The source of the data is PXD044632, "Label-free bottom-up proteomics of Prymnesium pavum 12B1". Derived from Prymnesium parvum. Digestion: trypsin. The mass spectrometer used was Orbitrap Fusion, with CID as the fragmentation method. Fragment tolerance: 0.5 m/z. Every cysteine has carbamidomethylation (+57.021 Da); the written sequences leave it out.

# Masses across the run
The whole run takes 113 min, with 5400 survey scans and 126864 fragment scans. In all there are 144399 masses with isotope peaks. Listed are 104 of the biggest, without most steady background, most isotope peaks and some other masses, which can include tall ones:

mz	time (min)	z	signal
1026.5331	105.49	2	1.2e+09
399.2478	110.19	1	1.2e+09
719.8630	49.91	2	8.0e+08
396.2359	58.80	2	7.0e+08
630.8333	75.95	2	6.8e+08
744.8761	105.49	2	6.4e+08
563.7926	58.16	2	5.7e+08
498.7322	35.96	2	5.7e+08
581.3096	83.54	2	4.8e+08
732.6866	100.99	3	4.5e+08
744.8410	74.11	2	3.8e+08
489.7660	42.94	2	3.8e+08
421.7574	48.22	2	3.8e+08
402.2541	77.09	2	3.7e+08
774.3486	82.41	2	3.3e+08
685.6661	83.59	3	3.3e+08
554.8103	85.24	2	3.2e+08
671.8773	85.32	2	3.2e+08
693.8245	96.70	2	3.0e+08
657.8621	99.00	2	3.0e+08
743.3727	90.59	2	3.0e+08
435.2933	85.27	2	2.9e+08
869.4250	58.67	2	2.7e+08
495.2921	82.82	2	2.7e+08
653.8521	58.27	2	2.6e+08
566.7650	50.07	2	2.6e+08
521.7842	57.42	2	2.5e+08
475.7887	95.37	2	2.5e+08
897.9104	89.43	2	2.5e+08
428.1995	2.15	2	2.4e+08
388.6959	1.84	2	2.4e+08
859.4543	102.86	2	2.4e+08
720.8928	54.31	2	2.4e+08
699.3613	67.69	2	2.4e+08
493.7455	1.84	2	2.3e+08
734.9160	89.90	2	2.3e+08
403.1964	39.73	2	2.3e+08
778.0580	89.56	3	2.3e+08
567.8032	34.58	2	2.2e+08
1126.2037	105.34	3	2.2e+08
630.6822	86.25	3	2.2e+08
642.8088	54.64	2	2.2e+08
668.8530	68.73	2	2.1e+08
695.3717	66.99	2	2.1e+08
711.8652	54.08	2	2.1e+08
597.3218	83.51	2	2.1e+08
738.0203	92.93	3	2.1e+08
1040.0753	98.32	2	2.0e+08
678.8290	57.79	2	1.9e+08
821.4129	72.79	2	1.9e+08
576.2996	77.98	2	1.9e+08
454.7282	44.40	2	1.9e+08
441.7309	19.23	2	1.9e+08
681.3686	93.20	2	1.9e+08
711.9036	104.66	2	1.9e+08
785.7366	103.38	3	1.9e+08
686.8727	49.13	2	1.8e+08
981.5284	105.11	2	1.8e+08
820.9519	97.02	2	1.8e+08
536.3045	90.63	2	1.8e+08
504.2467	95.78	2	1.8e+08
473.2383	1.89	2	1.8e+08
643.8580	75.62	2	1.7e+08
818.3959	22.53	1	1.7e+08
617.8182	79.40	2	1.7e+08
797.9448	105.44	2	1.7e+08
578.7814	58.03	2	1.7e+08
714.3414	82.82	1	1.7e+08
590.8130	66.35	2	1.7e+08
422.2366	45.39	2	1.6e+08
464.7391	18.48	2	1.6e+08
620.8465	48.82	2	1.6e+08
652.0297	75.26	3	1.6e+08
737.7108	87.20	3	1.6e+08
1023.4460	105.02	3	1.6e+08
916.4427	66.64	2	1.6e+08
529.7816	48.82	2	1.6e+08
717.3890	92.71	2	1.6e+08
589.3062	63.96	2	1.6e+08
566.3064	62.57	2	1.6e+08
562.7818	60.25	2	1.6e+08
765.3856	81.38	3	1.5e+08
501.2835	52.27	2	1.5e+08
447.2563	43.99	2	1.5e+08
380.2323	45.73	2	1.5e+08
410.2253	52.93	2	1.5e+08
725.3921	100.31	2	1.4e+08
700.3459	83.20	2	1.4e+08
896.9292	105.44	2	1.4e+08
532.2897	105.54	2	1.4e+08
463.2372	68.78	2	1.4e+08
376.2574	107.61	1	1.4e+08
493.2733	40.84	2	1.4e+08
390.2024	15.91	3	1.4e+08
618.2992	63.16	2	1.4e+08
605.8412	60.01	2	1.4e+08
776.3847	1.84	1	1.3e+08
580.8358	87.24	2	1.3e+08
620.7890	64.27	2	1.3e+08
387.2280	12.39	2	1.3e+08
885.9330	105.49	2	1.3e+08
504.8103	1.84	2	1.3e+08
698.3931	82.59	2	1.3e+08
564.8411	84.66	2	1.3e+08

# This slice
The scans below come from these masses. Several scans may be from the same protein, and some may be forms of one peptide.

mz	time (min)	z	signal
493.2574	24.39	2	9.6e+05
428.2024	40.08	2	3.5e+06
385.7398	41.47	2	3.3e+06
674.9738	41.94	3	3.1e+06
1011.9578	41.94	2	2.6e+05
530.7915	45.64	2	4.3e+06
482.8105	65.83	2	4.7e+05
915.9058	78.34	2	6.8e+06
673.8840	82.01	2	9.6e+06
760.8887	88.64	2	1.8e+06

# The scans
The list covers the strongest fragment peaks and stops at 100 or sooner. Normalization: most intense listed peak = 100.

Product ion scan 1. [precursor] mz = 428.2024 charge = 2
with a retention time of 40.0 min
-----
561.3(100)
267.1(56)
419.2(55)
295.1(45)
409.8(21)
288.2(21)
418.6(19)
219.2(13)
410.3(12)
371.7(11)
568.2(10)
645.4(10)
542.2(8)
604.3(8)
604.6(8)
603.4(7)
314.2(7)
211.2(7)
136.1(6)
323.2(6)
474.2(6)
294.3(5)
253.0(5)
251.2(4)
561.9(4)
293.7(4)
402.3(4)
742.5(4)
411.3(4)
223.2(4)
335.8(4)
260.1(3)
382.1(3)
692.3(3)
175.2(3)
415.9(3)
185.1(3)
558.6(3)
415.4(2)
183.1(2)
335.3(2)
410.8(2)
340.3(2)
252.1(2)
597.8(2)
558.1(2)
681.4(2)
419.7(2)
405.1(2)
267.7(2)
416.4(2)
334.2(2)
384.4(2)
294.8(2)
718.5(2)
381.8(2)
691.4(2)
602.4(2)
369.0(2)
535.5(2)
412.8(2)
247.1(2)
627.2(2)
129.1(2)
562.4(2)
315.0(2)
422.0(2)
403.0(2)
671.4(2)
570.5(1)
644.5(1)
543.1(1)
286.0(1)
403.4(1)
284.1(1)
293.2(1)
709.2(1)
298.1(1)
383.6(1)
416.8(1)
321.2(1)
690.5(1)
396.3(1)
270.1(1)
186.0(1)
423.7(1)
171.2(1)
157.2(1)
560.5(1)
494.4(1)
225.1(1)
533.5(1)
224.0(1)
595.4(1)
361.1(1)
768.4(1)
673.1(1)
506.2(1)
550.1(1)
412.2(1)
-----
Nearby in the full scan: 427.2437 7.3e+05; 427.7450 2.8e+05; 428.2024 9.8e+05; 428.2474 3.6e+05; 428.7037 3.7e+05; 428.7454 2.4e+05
Assigned peaks:
- 561.3: y5
- 267.1: a2
- 419.2: precursor-H2O²⁺
- 295.1: b2
- 288.2: y2
- 568.2: b5
- 474.2: y4
- 382.1: b3
- 692.3: y6
- 175.2: y1
- 681.4: b6
Top hit: YMSADLR
ID confidence: very strong, 99%
Lower-ranked matches: n/a

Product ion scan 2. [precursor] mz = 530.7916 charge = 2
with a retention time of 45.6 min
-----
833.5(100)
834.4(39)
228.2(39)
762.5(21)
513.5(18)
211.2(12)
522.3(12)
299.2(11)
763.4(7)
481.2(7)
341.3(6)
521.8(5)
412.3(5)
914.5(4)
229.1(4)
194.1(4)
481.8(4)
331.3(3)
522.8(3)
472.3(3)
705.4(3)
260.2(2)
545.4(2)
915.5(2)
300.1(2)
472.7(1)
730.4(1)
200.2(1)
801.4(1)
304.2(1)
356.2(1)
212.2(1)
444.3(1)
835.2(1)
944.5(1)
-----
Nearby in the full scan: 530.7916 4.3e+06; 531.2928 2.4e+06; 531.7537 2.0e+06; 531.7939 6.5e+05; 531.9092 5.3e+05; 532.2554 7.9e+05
Assigned peaks:
- 833.5: y8
- 834.4: y8 13C
- 228.2: b2
- 762.5: y7
- 211.2: b2-NH3
- 299.2: b3
- 763.4: y7 13C
- 481.2: y9²⁺
- 521.8: precursor-H2O²⁺
- 914.5: b9
- 331.3: y3
- 472.3: y9-H2O²⁺
- 705.4: y6
- 260.2: y2
- 545.4: y5
- 915.5: b9 13C
- 730.4: b7
- 200.2: a2
- 801.4: b8
- 356.2: b4
- 444.3: y4
Top hit: VQAGCTLALK
ID confidence: very strong, 99%
Lower-ranked matches: n/a

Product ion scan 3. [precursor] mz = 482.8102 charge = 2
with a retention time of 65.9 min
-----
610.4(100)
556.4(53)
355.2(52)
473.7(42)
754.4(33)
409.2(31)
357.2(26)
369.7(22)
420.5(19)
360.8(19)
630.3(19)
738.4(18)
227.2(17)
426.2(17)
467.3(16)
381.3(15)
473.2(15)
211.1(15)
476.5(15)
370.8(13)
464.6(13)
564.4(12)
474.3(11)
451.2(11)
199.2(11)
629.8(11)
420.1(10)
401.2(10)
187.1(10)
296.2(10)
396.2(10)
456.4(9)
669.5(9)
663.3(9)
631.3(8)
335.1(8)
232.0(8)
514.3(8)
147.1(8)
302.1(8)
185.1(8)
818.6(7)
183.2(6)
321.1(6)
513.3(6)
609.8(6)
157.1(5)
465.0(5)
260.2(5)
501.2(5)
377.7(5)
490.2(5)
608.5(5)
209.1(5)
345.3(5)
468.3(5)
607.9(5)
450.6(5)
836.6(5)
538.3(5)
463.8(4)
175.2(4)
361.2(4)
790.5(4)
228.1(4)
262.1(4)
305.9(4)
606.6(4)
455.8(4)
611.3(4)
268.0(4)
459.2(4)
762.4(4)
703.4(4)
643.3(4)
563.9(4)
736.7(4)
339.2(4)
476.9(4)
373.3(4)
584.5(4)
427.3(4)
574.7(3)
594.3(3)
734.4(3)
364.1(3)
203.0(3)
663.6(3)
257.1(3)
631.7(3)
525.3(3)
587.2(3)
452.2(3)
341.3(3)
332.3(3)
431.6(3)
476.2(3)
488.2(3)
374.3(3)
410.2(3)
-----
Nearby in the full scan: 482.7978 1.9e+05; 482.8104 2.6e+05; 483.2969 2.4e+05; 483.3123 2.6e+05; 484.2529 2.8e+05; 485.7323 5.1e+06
Assigned peaks:
- 556.4: y5
- 473.7: precursor-H2O²⁺
- 409.2: b4
- 357.2: y3
- 296.2: b3
- 669.5: y6
- 147.1: y1
- 818.6: b8
- 260.2: y2
- 608.5: b6
- 339.2: y3-H2O
- 410.2: b4 13C
Top hit: (pyro)-QIALAKPLK
ID confidence: very strong, 99%
Lower-ranked matches: n/a

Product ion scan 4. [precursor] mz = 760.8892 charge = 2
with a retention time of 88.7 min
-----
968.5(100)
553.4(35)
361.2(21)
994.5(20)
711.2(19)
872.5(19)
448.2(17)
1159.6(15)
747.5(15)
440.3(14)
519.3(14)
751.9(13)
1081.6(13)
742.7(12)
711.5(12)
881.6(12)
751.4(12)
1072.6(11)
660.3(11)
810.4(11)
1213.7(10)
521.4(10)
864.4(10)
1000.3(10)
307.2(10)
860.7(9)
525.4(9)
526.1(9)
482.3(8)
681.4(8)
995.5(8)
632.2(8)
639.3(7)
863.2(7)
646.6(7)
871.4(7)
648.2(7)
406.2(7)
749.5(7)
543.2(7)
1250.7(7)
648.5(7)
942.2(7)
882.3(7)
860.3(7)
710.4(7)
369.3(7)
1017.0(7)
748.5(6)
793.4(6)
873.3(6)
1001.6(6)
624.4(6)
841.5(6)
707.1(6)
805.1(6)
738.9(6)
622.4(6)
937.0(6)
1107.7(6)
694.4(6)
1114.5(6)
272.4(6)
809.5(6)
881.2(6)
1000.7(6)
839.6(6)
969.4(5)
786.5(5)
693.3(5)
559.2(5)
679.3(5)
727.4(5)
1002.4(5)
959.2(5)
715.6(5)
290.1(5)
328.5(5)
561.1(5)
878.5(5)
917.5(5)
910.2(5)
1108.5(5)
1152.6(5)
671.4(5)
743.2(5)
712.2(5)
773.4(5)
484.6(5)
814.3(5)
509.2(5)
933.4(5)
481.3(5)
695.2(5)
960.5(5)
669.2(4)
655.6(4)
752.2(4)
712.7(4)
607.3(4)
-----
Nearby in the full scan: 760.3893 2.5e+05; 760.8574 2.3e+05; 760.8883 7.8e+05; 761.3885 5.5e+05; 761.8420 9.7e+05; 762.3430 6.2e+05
Assigned peaks:
- 361.2: y3
- 872.5: b8
- 448.2: b4 or y4
- 1159.6: b11
- 747.5: y7
- 519.3: y5
- 751.4: precursor-H2O²⁺
- 1072.6: b10 or y10
- 660.3: b6
- 681.4: y12²⁺
- 543.2: b5-H2O
- 748.5: y7 13C
- 1001.6: b9
- 773.4: b7
Top hit: SACELVLVEASSVR isolated at M+1
ID confidence: very strong, 99%
Lower-ranked matches: n/a

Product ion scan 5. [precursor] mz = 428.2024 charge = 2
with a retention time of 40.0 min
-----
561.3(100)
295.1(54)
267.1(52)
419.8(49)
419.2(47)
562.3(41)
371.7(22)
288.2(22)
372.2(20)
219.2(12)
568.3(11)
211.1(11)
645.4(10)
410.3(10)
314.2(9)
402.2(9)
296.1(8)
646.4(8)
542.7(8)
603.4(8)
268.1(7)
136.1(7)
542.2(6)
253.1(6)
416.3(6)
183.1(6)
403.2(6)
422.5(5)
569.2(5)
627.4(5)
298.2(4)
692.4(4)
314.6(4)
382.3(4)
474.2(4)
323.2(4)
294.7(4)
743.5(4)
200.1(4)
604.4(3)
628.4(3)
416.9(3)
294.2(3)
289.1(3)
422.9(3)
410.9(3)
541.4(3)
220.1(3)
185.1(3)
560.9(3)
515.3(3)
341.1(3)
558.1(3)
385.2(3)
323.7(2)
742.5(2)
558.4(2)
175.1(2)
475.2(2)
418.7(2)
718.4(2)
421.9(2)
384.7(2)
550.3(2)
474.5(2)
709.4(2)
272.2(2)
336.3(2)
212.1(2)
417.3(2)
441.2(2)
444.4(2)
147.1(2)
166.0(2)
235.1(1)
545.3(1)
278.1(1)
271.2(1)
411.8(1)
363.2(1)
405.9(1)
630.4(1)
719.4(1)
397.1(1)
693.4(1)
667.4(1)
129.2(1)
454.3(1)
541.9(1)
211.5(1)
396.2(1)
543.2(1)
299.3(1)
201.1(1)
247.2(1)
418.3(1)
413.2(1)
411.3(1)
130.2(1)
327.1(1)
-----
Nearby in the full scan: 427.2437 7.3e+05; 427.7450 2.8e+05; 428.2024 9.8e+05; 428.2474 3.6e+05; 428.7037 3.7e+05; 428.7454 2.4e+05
Same precursor as scan 1 and at about the same time. Recurring here: that scan's b2, b3, b5, y1, y2, y5 and y6.
Assigned peaks:
- 561.3: y5
- 295.1: b2
- 267.1: a2
- 419.2: precursor-H2O²⁺
- 562.3: y5 13C
- 288.2: y2
- 568.3: b5
- 569.2: b5 13C
- 692.4: y6
- 382.3: b3
- 385.2: y3-H2O
- 175.1: y1
- 693.4: y6 13C
Top hit: YMSADLR
ID confidence: very strong, 99%
Lower-ranked matches: n/a

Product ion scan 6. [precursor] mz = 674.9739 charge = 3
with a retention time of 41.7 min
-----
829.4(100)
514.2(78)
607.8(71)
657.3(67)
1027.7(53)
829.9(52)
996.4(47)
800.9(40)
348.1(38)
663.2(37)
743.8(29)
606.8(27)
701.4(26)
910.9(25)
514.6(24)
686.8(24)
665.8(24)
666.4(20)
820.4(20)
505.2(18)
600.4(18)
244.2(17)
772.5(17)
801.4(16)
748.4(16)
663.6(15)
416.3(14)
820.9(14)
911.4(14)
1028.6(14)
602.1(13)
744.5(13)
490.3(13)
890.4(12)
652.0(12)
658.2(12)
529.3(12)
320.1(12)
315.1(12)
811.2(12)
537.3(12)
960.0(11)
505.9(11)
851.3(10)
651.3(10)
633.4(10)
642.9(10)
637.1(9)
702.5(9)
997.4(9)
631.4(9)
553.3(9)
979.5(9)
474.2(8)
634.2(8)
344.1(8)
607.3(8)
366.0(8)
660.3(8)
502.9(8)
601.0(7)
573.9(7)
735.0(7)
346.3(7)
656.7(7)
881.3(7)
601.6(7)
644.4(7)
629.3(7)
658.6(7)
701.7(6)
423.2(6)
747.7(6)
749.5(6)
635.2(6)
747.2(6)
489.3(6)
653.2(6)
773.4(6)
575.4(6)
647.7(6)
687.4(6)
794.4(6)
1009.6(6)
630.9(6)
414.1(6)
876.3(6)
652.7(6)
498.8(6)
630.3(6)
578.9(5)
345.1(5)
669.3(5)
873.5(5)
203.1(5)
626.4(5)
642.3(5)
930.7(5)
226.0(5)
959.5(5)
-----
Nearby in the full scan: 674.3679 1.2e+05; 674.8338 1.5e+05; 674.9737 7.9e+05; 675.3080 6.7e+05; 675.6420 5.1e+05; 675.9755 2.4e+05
Assigned peaks:
- 829.4: y16²⁺
- 514.2: y10²⁺
- 607.8: y17³⁺
- 1027.7: y10
- 996.4: b9
- 800.9: y15²⁺
- 348.1: b3-H2O
- 606.8: y12²⁺
- 701.4: y6
- 910.9: y17²⁺
- 686.8: y13²⁺
- 600.4: y5
- 244.2: y2
- 772.5: y7
- 1028.6: y10 13C
- 890.4: b17²⁺
- 811.2: b7
- 537.3: b5
- 851.3: b8-NH3
- 651.3: b6
- 997.4: b9 13C
- 423.2: b4
- 773.4: y7 13C
- 1009.6: y10-H2O
- 498.8: b9²⁺
- 873.5: y8
- 203.1: b2
- 626.4: b12²⁺
Top hit: DSYGNNCGKPGTATENLPK
ID confidence: very strong, 99%
Lower-ranked matches: n/a

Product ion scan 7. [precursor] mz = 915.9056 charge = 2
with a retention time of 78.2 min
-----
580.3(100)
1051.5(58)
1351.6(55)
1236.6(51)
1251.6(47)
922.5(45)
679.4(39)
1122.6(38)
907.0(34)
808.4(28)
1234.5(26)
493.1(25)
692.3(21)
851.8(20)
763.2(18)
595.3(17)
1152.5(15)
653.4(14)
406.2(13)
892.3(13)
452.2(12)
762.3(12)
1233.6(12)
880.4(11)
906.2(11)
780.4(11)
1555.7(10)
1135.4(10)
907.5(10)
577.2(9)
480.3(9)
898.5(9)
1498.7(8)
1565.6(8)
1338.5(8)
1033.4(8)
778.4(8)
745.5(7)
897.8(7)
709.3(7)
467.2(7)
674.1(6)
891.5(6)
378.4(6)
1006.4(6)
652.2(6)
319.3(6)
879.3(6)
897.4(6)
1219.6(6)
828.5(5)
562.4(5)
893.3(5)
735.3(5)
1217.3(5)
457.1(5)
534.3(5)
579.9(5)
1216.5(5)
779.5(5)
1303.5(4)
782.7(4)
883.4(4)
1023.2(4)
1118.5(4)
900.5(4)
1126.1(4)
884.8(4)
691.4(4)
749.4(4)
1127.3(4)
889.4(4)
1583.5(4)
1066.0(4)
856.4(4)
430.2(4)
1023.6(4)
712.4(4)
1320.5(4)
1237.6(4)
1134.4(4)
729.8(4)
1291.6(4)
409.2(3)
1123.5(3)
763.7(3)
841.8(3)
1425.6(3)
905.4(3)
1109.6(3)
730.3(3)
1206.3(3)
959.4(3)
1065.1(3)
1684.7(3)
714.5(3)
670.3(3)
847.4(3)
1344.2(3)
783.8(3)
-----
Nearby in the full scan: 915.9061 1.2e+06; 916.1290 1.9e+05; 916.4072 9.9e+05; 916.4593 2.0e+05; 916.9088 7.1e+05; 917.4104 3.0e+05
Assigned peaks:
- 580.3: y6
- 1051.5: y10
- 1351.6: y13
- 1236.6: y12
- 1251.6: b12
- 922.5: y9
- 679.4: y7
- 1122.6: y11
- 907.0: precursor-H2O²⁺
- 808.4: y8
- 1234.5: b12-NH3
- 493.1: y5
- 692.3: b7-NH3
- 851.8: y16²⁺
- 763.2: b8-NH3
- 595.3: b6
- 1152.5: b11
- 406.2: y4
- 892.3: b9-NH3
- 452.2: a5
- 762.3: b8-H2O
- 1233.6: b12-H2O
- 880.4: y17²⁺
- 780.4: b8
- 1555.7: y15
- 1135.4: b11-NH3
- 577.2: b6-H2O
- 480.3: b5
- 1498.7: y14
- 1565.6: b16-H2O
- 1338.5: b13
- 778.4: y15²⁺
- 709.3: b7
- 891.5: b9-H2O
- 1006.4: b10-NH3
- 319.3: y3
- 1219.6: y12-NH3
- 893.3: b9-NH3 13C
- 691.4: b7-H2O
- 1023.6: b10
- 1237.6: y12 13C
- 1134.4: b11-H2O
- 1123.5: y11 13C
- 1425.6: b14
- 905.4: y9-NH3
Top hit: AGFGFDNAENEVSSSATK
ID confidence: very strong, 99%
Lower-ranked matches: n/a

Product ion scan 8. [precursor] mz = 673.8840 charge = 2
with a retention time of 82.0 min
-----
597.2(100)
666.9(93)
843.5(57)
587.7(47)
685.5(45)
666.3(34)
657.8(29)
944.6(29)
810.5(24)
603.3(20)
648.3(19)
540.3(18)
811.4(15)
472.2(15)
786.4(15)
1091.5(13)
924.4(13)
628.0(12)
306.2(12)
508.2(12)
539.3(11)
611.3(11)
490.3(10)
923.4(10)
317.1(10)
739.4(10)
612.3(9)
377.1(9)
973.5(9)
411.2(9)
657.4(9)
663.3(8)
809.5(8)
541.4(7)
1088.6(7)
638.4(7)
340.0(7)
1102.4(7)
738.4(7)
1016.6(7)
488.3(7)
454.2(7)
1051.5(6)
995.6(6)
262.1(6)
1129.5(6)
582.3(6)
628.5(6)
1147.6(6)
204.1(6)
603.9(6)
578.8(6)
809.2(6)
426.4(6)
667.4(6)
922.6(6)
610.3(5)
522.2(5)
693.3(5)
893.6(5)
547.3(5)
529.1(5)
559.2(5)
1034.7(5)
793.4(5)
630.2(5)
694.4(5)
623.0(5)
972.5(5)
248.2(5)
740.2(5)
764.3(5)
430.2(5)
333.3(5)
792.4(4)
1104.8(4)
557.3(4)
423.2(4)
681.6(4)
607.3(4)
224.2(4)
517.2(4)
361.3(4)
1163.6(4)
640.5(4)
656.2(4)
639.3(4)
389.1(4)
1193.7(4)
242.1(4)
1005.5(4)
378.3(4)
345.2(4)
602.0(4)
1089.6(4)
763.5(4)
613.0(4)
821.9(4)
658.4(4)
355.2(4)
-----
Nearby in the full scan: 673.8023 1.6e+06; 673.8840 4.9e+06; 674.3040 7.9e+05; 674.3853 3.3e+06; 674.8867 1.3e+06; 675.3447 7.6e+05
Assigned peaks: none
Top hit: not identified

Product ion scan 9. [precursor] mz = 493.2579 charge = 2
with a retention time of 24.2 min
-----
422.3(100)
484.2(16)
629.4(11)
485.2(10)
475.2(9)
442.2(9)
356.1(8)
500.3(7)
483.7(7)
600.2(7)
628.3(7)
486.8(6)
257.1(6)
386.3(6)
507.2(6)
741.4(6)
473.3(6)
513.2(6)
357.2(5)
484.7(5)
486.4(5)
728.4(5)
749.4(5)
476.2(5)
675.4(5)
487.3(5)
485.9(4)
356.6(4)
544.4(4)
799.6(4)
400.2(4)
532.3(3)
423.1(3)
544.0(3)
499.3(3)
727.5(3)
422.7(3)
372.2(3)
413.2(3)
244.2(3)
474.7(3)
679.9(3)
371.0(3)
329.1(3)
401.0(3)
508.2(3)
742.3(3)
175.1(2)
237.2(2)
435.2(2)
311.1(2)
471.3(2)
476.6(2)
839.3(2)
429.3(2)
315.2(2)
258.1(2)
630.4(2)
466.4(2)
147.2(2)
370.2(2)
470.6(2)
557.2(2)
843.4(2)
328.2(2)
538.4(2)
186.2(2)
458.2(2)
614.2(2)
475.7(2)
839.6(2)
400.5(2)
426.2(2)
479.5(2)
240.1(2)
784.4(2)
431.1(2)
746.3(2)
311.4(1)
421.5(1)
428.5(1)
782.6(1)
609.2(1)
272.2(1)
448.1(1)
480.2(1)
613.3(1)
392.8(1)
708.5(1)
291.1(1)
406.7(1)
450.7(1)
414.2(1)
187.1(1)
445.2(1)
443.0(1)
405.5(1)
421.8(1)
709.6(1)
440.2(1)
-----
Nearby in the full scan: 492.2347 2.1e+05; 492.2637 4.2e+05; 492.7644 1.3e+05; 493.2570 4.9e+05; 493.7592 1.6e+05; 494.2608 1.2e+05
Assigned peaks:
- 422.3: y9²⁺
- 484.2: precursor-H2O²⁺
- 442.2: b5
- 600.2: b7
- 386.3: y4
- 473.3: y5
- 513.2: b6
- 728.4: y8-H2O
- 675.4: y7
- 544.4: y6
- 311.1: b4
- 839.3: b10
- 147.2: y1
- 843.4: y9
Top hit: AAPAMASPAAK
ID confidence: very strong, 99%
Lower-ranked matches: n/a

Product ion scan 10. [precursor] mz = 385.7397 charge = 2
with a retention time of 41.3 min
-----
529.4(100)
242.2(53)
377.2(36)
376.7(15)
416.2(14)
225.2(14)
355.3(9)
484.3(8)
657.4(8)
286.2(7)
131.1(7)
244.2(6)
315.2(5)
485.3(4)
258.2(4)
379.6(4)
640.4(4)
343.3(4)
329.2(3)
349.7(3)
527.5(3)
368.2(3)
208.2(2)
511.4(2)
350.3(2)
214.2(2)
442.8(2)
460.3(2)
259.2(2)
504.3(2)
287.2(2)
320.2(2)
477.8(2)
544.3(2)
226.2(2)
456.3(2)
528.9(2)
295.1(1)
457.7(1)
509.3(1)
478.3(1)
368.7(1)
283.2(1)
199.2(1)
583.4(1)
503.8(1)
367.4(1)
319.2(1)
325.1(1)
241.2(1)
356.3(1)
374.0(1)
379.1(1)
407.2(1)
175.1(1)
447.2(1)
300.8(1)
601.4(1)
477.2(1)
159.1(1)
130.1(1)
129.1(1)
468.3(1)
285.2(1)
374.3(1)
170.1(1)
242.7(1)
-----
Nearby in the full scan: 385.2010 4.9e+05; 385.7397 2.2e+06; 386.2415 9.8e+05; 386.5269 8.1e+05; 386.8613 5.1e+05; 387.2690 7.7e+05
Assigned peaks:
- 529.4: y5
- 242.2: b2
- 377.2: precursor-H2O²⁺
- 416.2: y4
- 225.2: b2-NH3
- 355.3: b3
- 657.4: y6
- 244.2: y2
- 315.2: y3
- 640.4: y6-NH3
- 329.2: y6²⁺
- 527.5: b5
- 511.4: y5-H2O
- 214.2: a2
- 356.3: b3 13C
Top hit: LQLTAPK
ID confidence: very strong, 99%
Lower-ranked matches: n/a

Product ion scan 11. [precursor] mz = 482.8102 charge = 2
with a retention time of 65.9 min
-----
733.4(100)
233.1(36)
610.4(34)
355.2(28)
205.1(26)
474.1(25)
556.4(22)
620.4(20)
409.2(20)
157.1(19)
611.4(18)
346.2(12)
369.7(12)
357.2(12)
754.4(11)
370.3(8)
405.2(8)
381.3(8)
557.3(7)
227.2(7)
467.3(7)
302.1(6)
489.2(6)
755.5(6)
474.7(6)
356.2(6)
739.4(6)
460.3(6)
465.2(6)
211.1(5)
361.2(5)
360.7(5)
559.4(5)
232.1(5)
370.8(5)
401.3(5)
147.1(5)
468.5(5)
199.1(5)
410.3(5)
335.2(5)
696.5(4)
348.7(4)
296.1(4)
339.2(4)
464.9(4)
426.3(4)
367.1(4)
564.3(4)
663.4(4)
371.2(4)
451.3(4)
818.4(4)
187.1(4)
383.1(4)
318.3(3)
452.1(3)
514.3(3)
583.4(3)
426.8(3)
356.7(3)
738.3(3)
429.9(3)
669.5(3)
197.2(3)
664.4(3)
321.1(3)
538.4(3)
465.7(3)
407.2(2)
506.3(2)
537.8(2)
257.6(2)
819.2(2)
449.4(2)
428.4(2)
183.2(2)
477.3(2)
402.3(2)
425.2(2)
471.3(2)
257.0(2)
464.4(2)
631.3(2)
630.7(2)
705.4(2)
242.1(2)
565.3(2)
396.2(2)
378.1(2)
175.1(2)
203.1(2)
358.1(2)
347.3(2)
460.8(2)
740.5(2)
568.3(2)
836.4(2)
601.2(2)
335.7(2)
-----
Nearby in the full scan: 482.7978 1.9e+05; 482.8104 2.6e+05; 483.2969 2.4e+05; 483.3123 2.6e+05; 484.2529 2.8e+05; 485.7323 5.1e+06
Same precursor as scan 3 and at about the same time. Shared peaks include that scan's b3, b4, b8, y1, y3, y5 and y6.
Assigned peaks:
- 474.1: precursor-H2O²⁺
- 556.4: y5
- 409.2: b4
- 357.2: y3
- 557.3: y5 13C
- 147.1: y1
- 410.3: b4 13C
- 296.1: b3
- 818.4: b8
- 669.5: y6
- 705.4: b7
- 358.1: y3 13C
Top hit: (pyro)-QIALAKPLK
ID confidence: strong, 90%
Lower-ranked matches: n/a

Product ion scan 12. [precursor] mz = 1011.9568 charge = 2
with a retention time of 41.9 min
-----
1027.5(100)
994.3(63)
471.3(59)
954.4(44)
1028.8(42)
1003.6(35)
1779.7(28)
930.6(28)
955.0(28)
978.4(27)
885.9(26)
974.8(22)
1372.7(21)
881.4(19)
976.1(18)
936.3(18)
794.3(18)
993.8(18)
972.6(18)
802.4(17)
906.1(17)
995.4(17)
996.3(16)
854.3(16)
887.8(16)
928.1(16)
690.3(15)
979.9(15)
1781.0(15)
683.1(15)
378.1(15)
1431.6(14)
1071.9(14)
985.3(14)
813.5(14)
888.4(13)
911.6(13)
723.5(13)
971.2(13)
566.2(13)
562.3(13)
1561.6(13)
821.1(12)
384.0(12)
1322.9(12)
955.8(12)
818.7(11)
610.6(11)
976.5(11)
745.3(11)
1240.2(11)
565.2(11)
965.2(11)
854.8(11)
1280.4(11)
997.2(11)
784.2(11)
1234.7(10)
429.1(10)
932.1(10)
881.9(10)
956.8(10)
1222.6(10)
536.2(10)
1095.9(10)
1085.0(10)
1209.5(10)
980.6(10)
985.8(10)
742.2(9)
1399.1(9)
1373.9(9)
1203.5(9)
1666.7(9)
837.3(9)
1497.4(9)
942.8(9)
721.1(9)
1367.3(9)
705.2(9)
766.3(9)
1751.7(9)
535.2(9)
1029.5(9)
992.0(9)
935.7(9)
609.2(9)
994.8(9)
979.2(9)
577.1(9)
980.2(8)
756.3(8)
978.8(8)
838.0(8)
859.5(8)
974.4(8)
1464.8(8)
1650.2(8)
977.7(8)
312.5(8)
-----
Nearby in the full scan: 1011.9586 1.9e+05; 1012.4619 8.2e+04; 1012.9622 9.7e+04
Assigned peaks:
- 1027.5: y10
- 471.3: y4
- 954.4: y18²⁺
- 1779.7: b17
- 930.6: y9
- 978.4: b9-H2O
- 1372.7: y13
- 794.3: b7-NH3
- 1666.7: b16
Top hit: DSYGNNCGKPGTATENLPK
ID confidence: strong, 90%
Lower-ranked matches: n/a

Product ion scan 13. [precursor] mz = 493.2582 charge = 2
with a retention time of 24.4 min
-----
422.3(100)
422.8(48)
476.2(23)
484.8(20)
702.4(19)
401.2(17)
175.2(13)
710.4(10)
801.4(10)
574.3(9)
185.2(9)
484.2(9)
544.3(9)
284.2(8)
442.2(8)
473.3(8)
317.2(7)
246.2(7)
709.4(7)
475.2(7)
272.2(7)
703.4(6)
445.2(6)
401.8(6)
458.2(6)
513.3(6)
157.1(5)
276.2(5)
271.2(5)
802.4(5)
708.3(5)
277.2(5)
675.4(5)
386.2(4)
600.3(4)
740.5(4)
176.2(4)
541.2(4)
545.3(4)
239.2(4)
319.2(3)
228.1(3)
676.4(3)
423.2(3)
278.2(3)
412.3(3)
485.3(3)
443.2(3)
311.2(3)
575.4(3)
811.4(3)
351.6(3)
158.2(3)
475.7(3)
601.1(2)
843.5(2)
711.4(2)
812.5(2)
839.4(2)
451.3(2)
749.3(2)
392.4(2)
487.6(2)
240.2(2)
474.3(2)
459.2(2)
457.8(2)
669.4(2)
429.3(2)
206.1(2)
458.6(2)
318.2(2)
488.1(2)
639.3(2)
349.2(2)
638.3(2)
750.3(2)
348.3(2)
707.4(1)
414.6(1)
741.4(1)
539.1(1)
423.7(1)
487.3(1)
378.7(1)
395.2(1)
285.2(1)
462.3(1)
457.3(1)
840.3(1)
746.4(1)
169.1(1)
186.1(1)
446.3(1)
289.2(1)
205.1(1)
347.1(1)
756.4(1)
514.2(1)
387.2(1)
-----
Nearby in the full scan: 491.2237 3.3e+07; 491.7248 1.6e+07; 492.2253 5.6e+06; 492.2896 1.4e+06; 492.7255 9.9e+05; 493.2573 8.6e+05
The same precursor as scan 9 and at about the same time. Recurring here: that scan's b7, b10, y4, y5, y6, y7, y9 and y9²⁺.
Assigned peaks:
- 422.3: y9²⁺
- 484.2: precursor-H2O²⁺
- 544.3: y6
- 442.2: b5
- 473.3: y5
- 513.3: b6
- 271.2: y3-H2O
- 675.4: y7
- 386.2: y4
- 600.3: b7
- 545.3: y6 13C
- 443.2: b5 13C
- 311.2: b4
- 843.5: y9
- 839.4: b10
- 474.3: y5 13C
- 840.3: b10 13C
- 514.2: b6 13C
- 387.2: y4 13C
Top hit: AAPAMASPAAK
ID confidence: very strong, 99%
Lower-ranked matches: n/a

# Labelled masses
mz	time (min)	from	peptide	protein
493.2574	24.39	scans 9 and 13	AAPAMASPAAK	Nucleoplasmin-like domain-containing protein (A0AB34K3V6)
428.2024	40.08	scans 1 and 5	YMSADLR	Choline transporter-like protein (A0AB34J654)
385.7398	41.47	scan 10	LQLTAPK	Nucleoplasmin-like domain-containing protein (A0AB34K3V6)
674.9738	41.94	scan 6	DSYGNNCGKPGTATENLPK	Choline transporter-like protein (A0AB34J654)
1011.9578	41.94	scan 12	DSYGNNCGKPGTATENLPK	Choline transporter-like protein (A0AB34J654)
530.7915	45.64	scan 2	VQAGCTLALK	Nucleoplasmin-like domain-containing protein (A0AB34K3V6)
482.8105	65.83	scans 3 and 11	(pyro)-QIALAKPLK	Nucleoplasmin-like domain-containing protein (A0AB34K3V6)
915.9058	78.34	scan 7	AGFGFDNAENEVSSSATK	Choline transporter-like protein (A0AB34J654)
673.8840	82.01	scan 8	unlabelled	-
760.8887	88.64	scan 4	SACELVLVEASSVR isolated at M+1	Choline transporter-like protein (A0AB34J654)

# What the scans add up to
- Scans 1, 4, 5, 6, 7 and 12: 4 peptides of Choline transporter-like protein (AB1Y20_005572, A0AB34J654). These scans cover residues 61-79, 241-254 and 699-723 of its 743 residues.
- Scans 2, 3, 9, 10, 11 and 13: 4 peptides of Nucleoplasmin-like domain-containing protein (AB1Y20_009042, A0AB34K3V6). These scans cover residues 21-39, 83-89 and 202-212 of its 344 residues.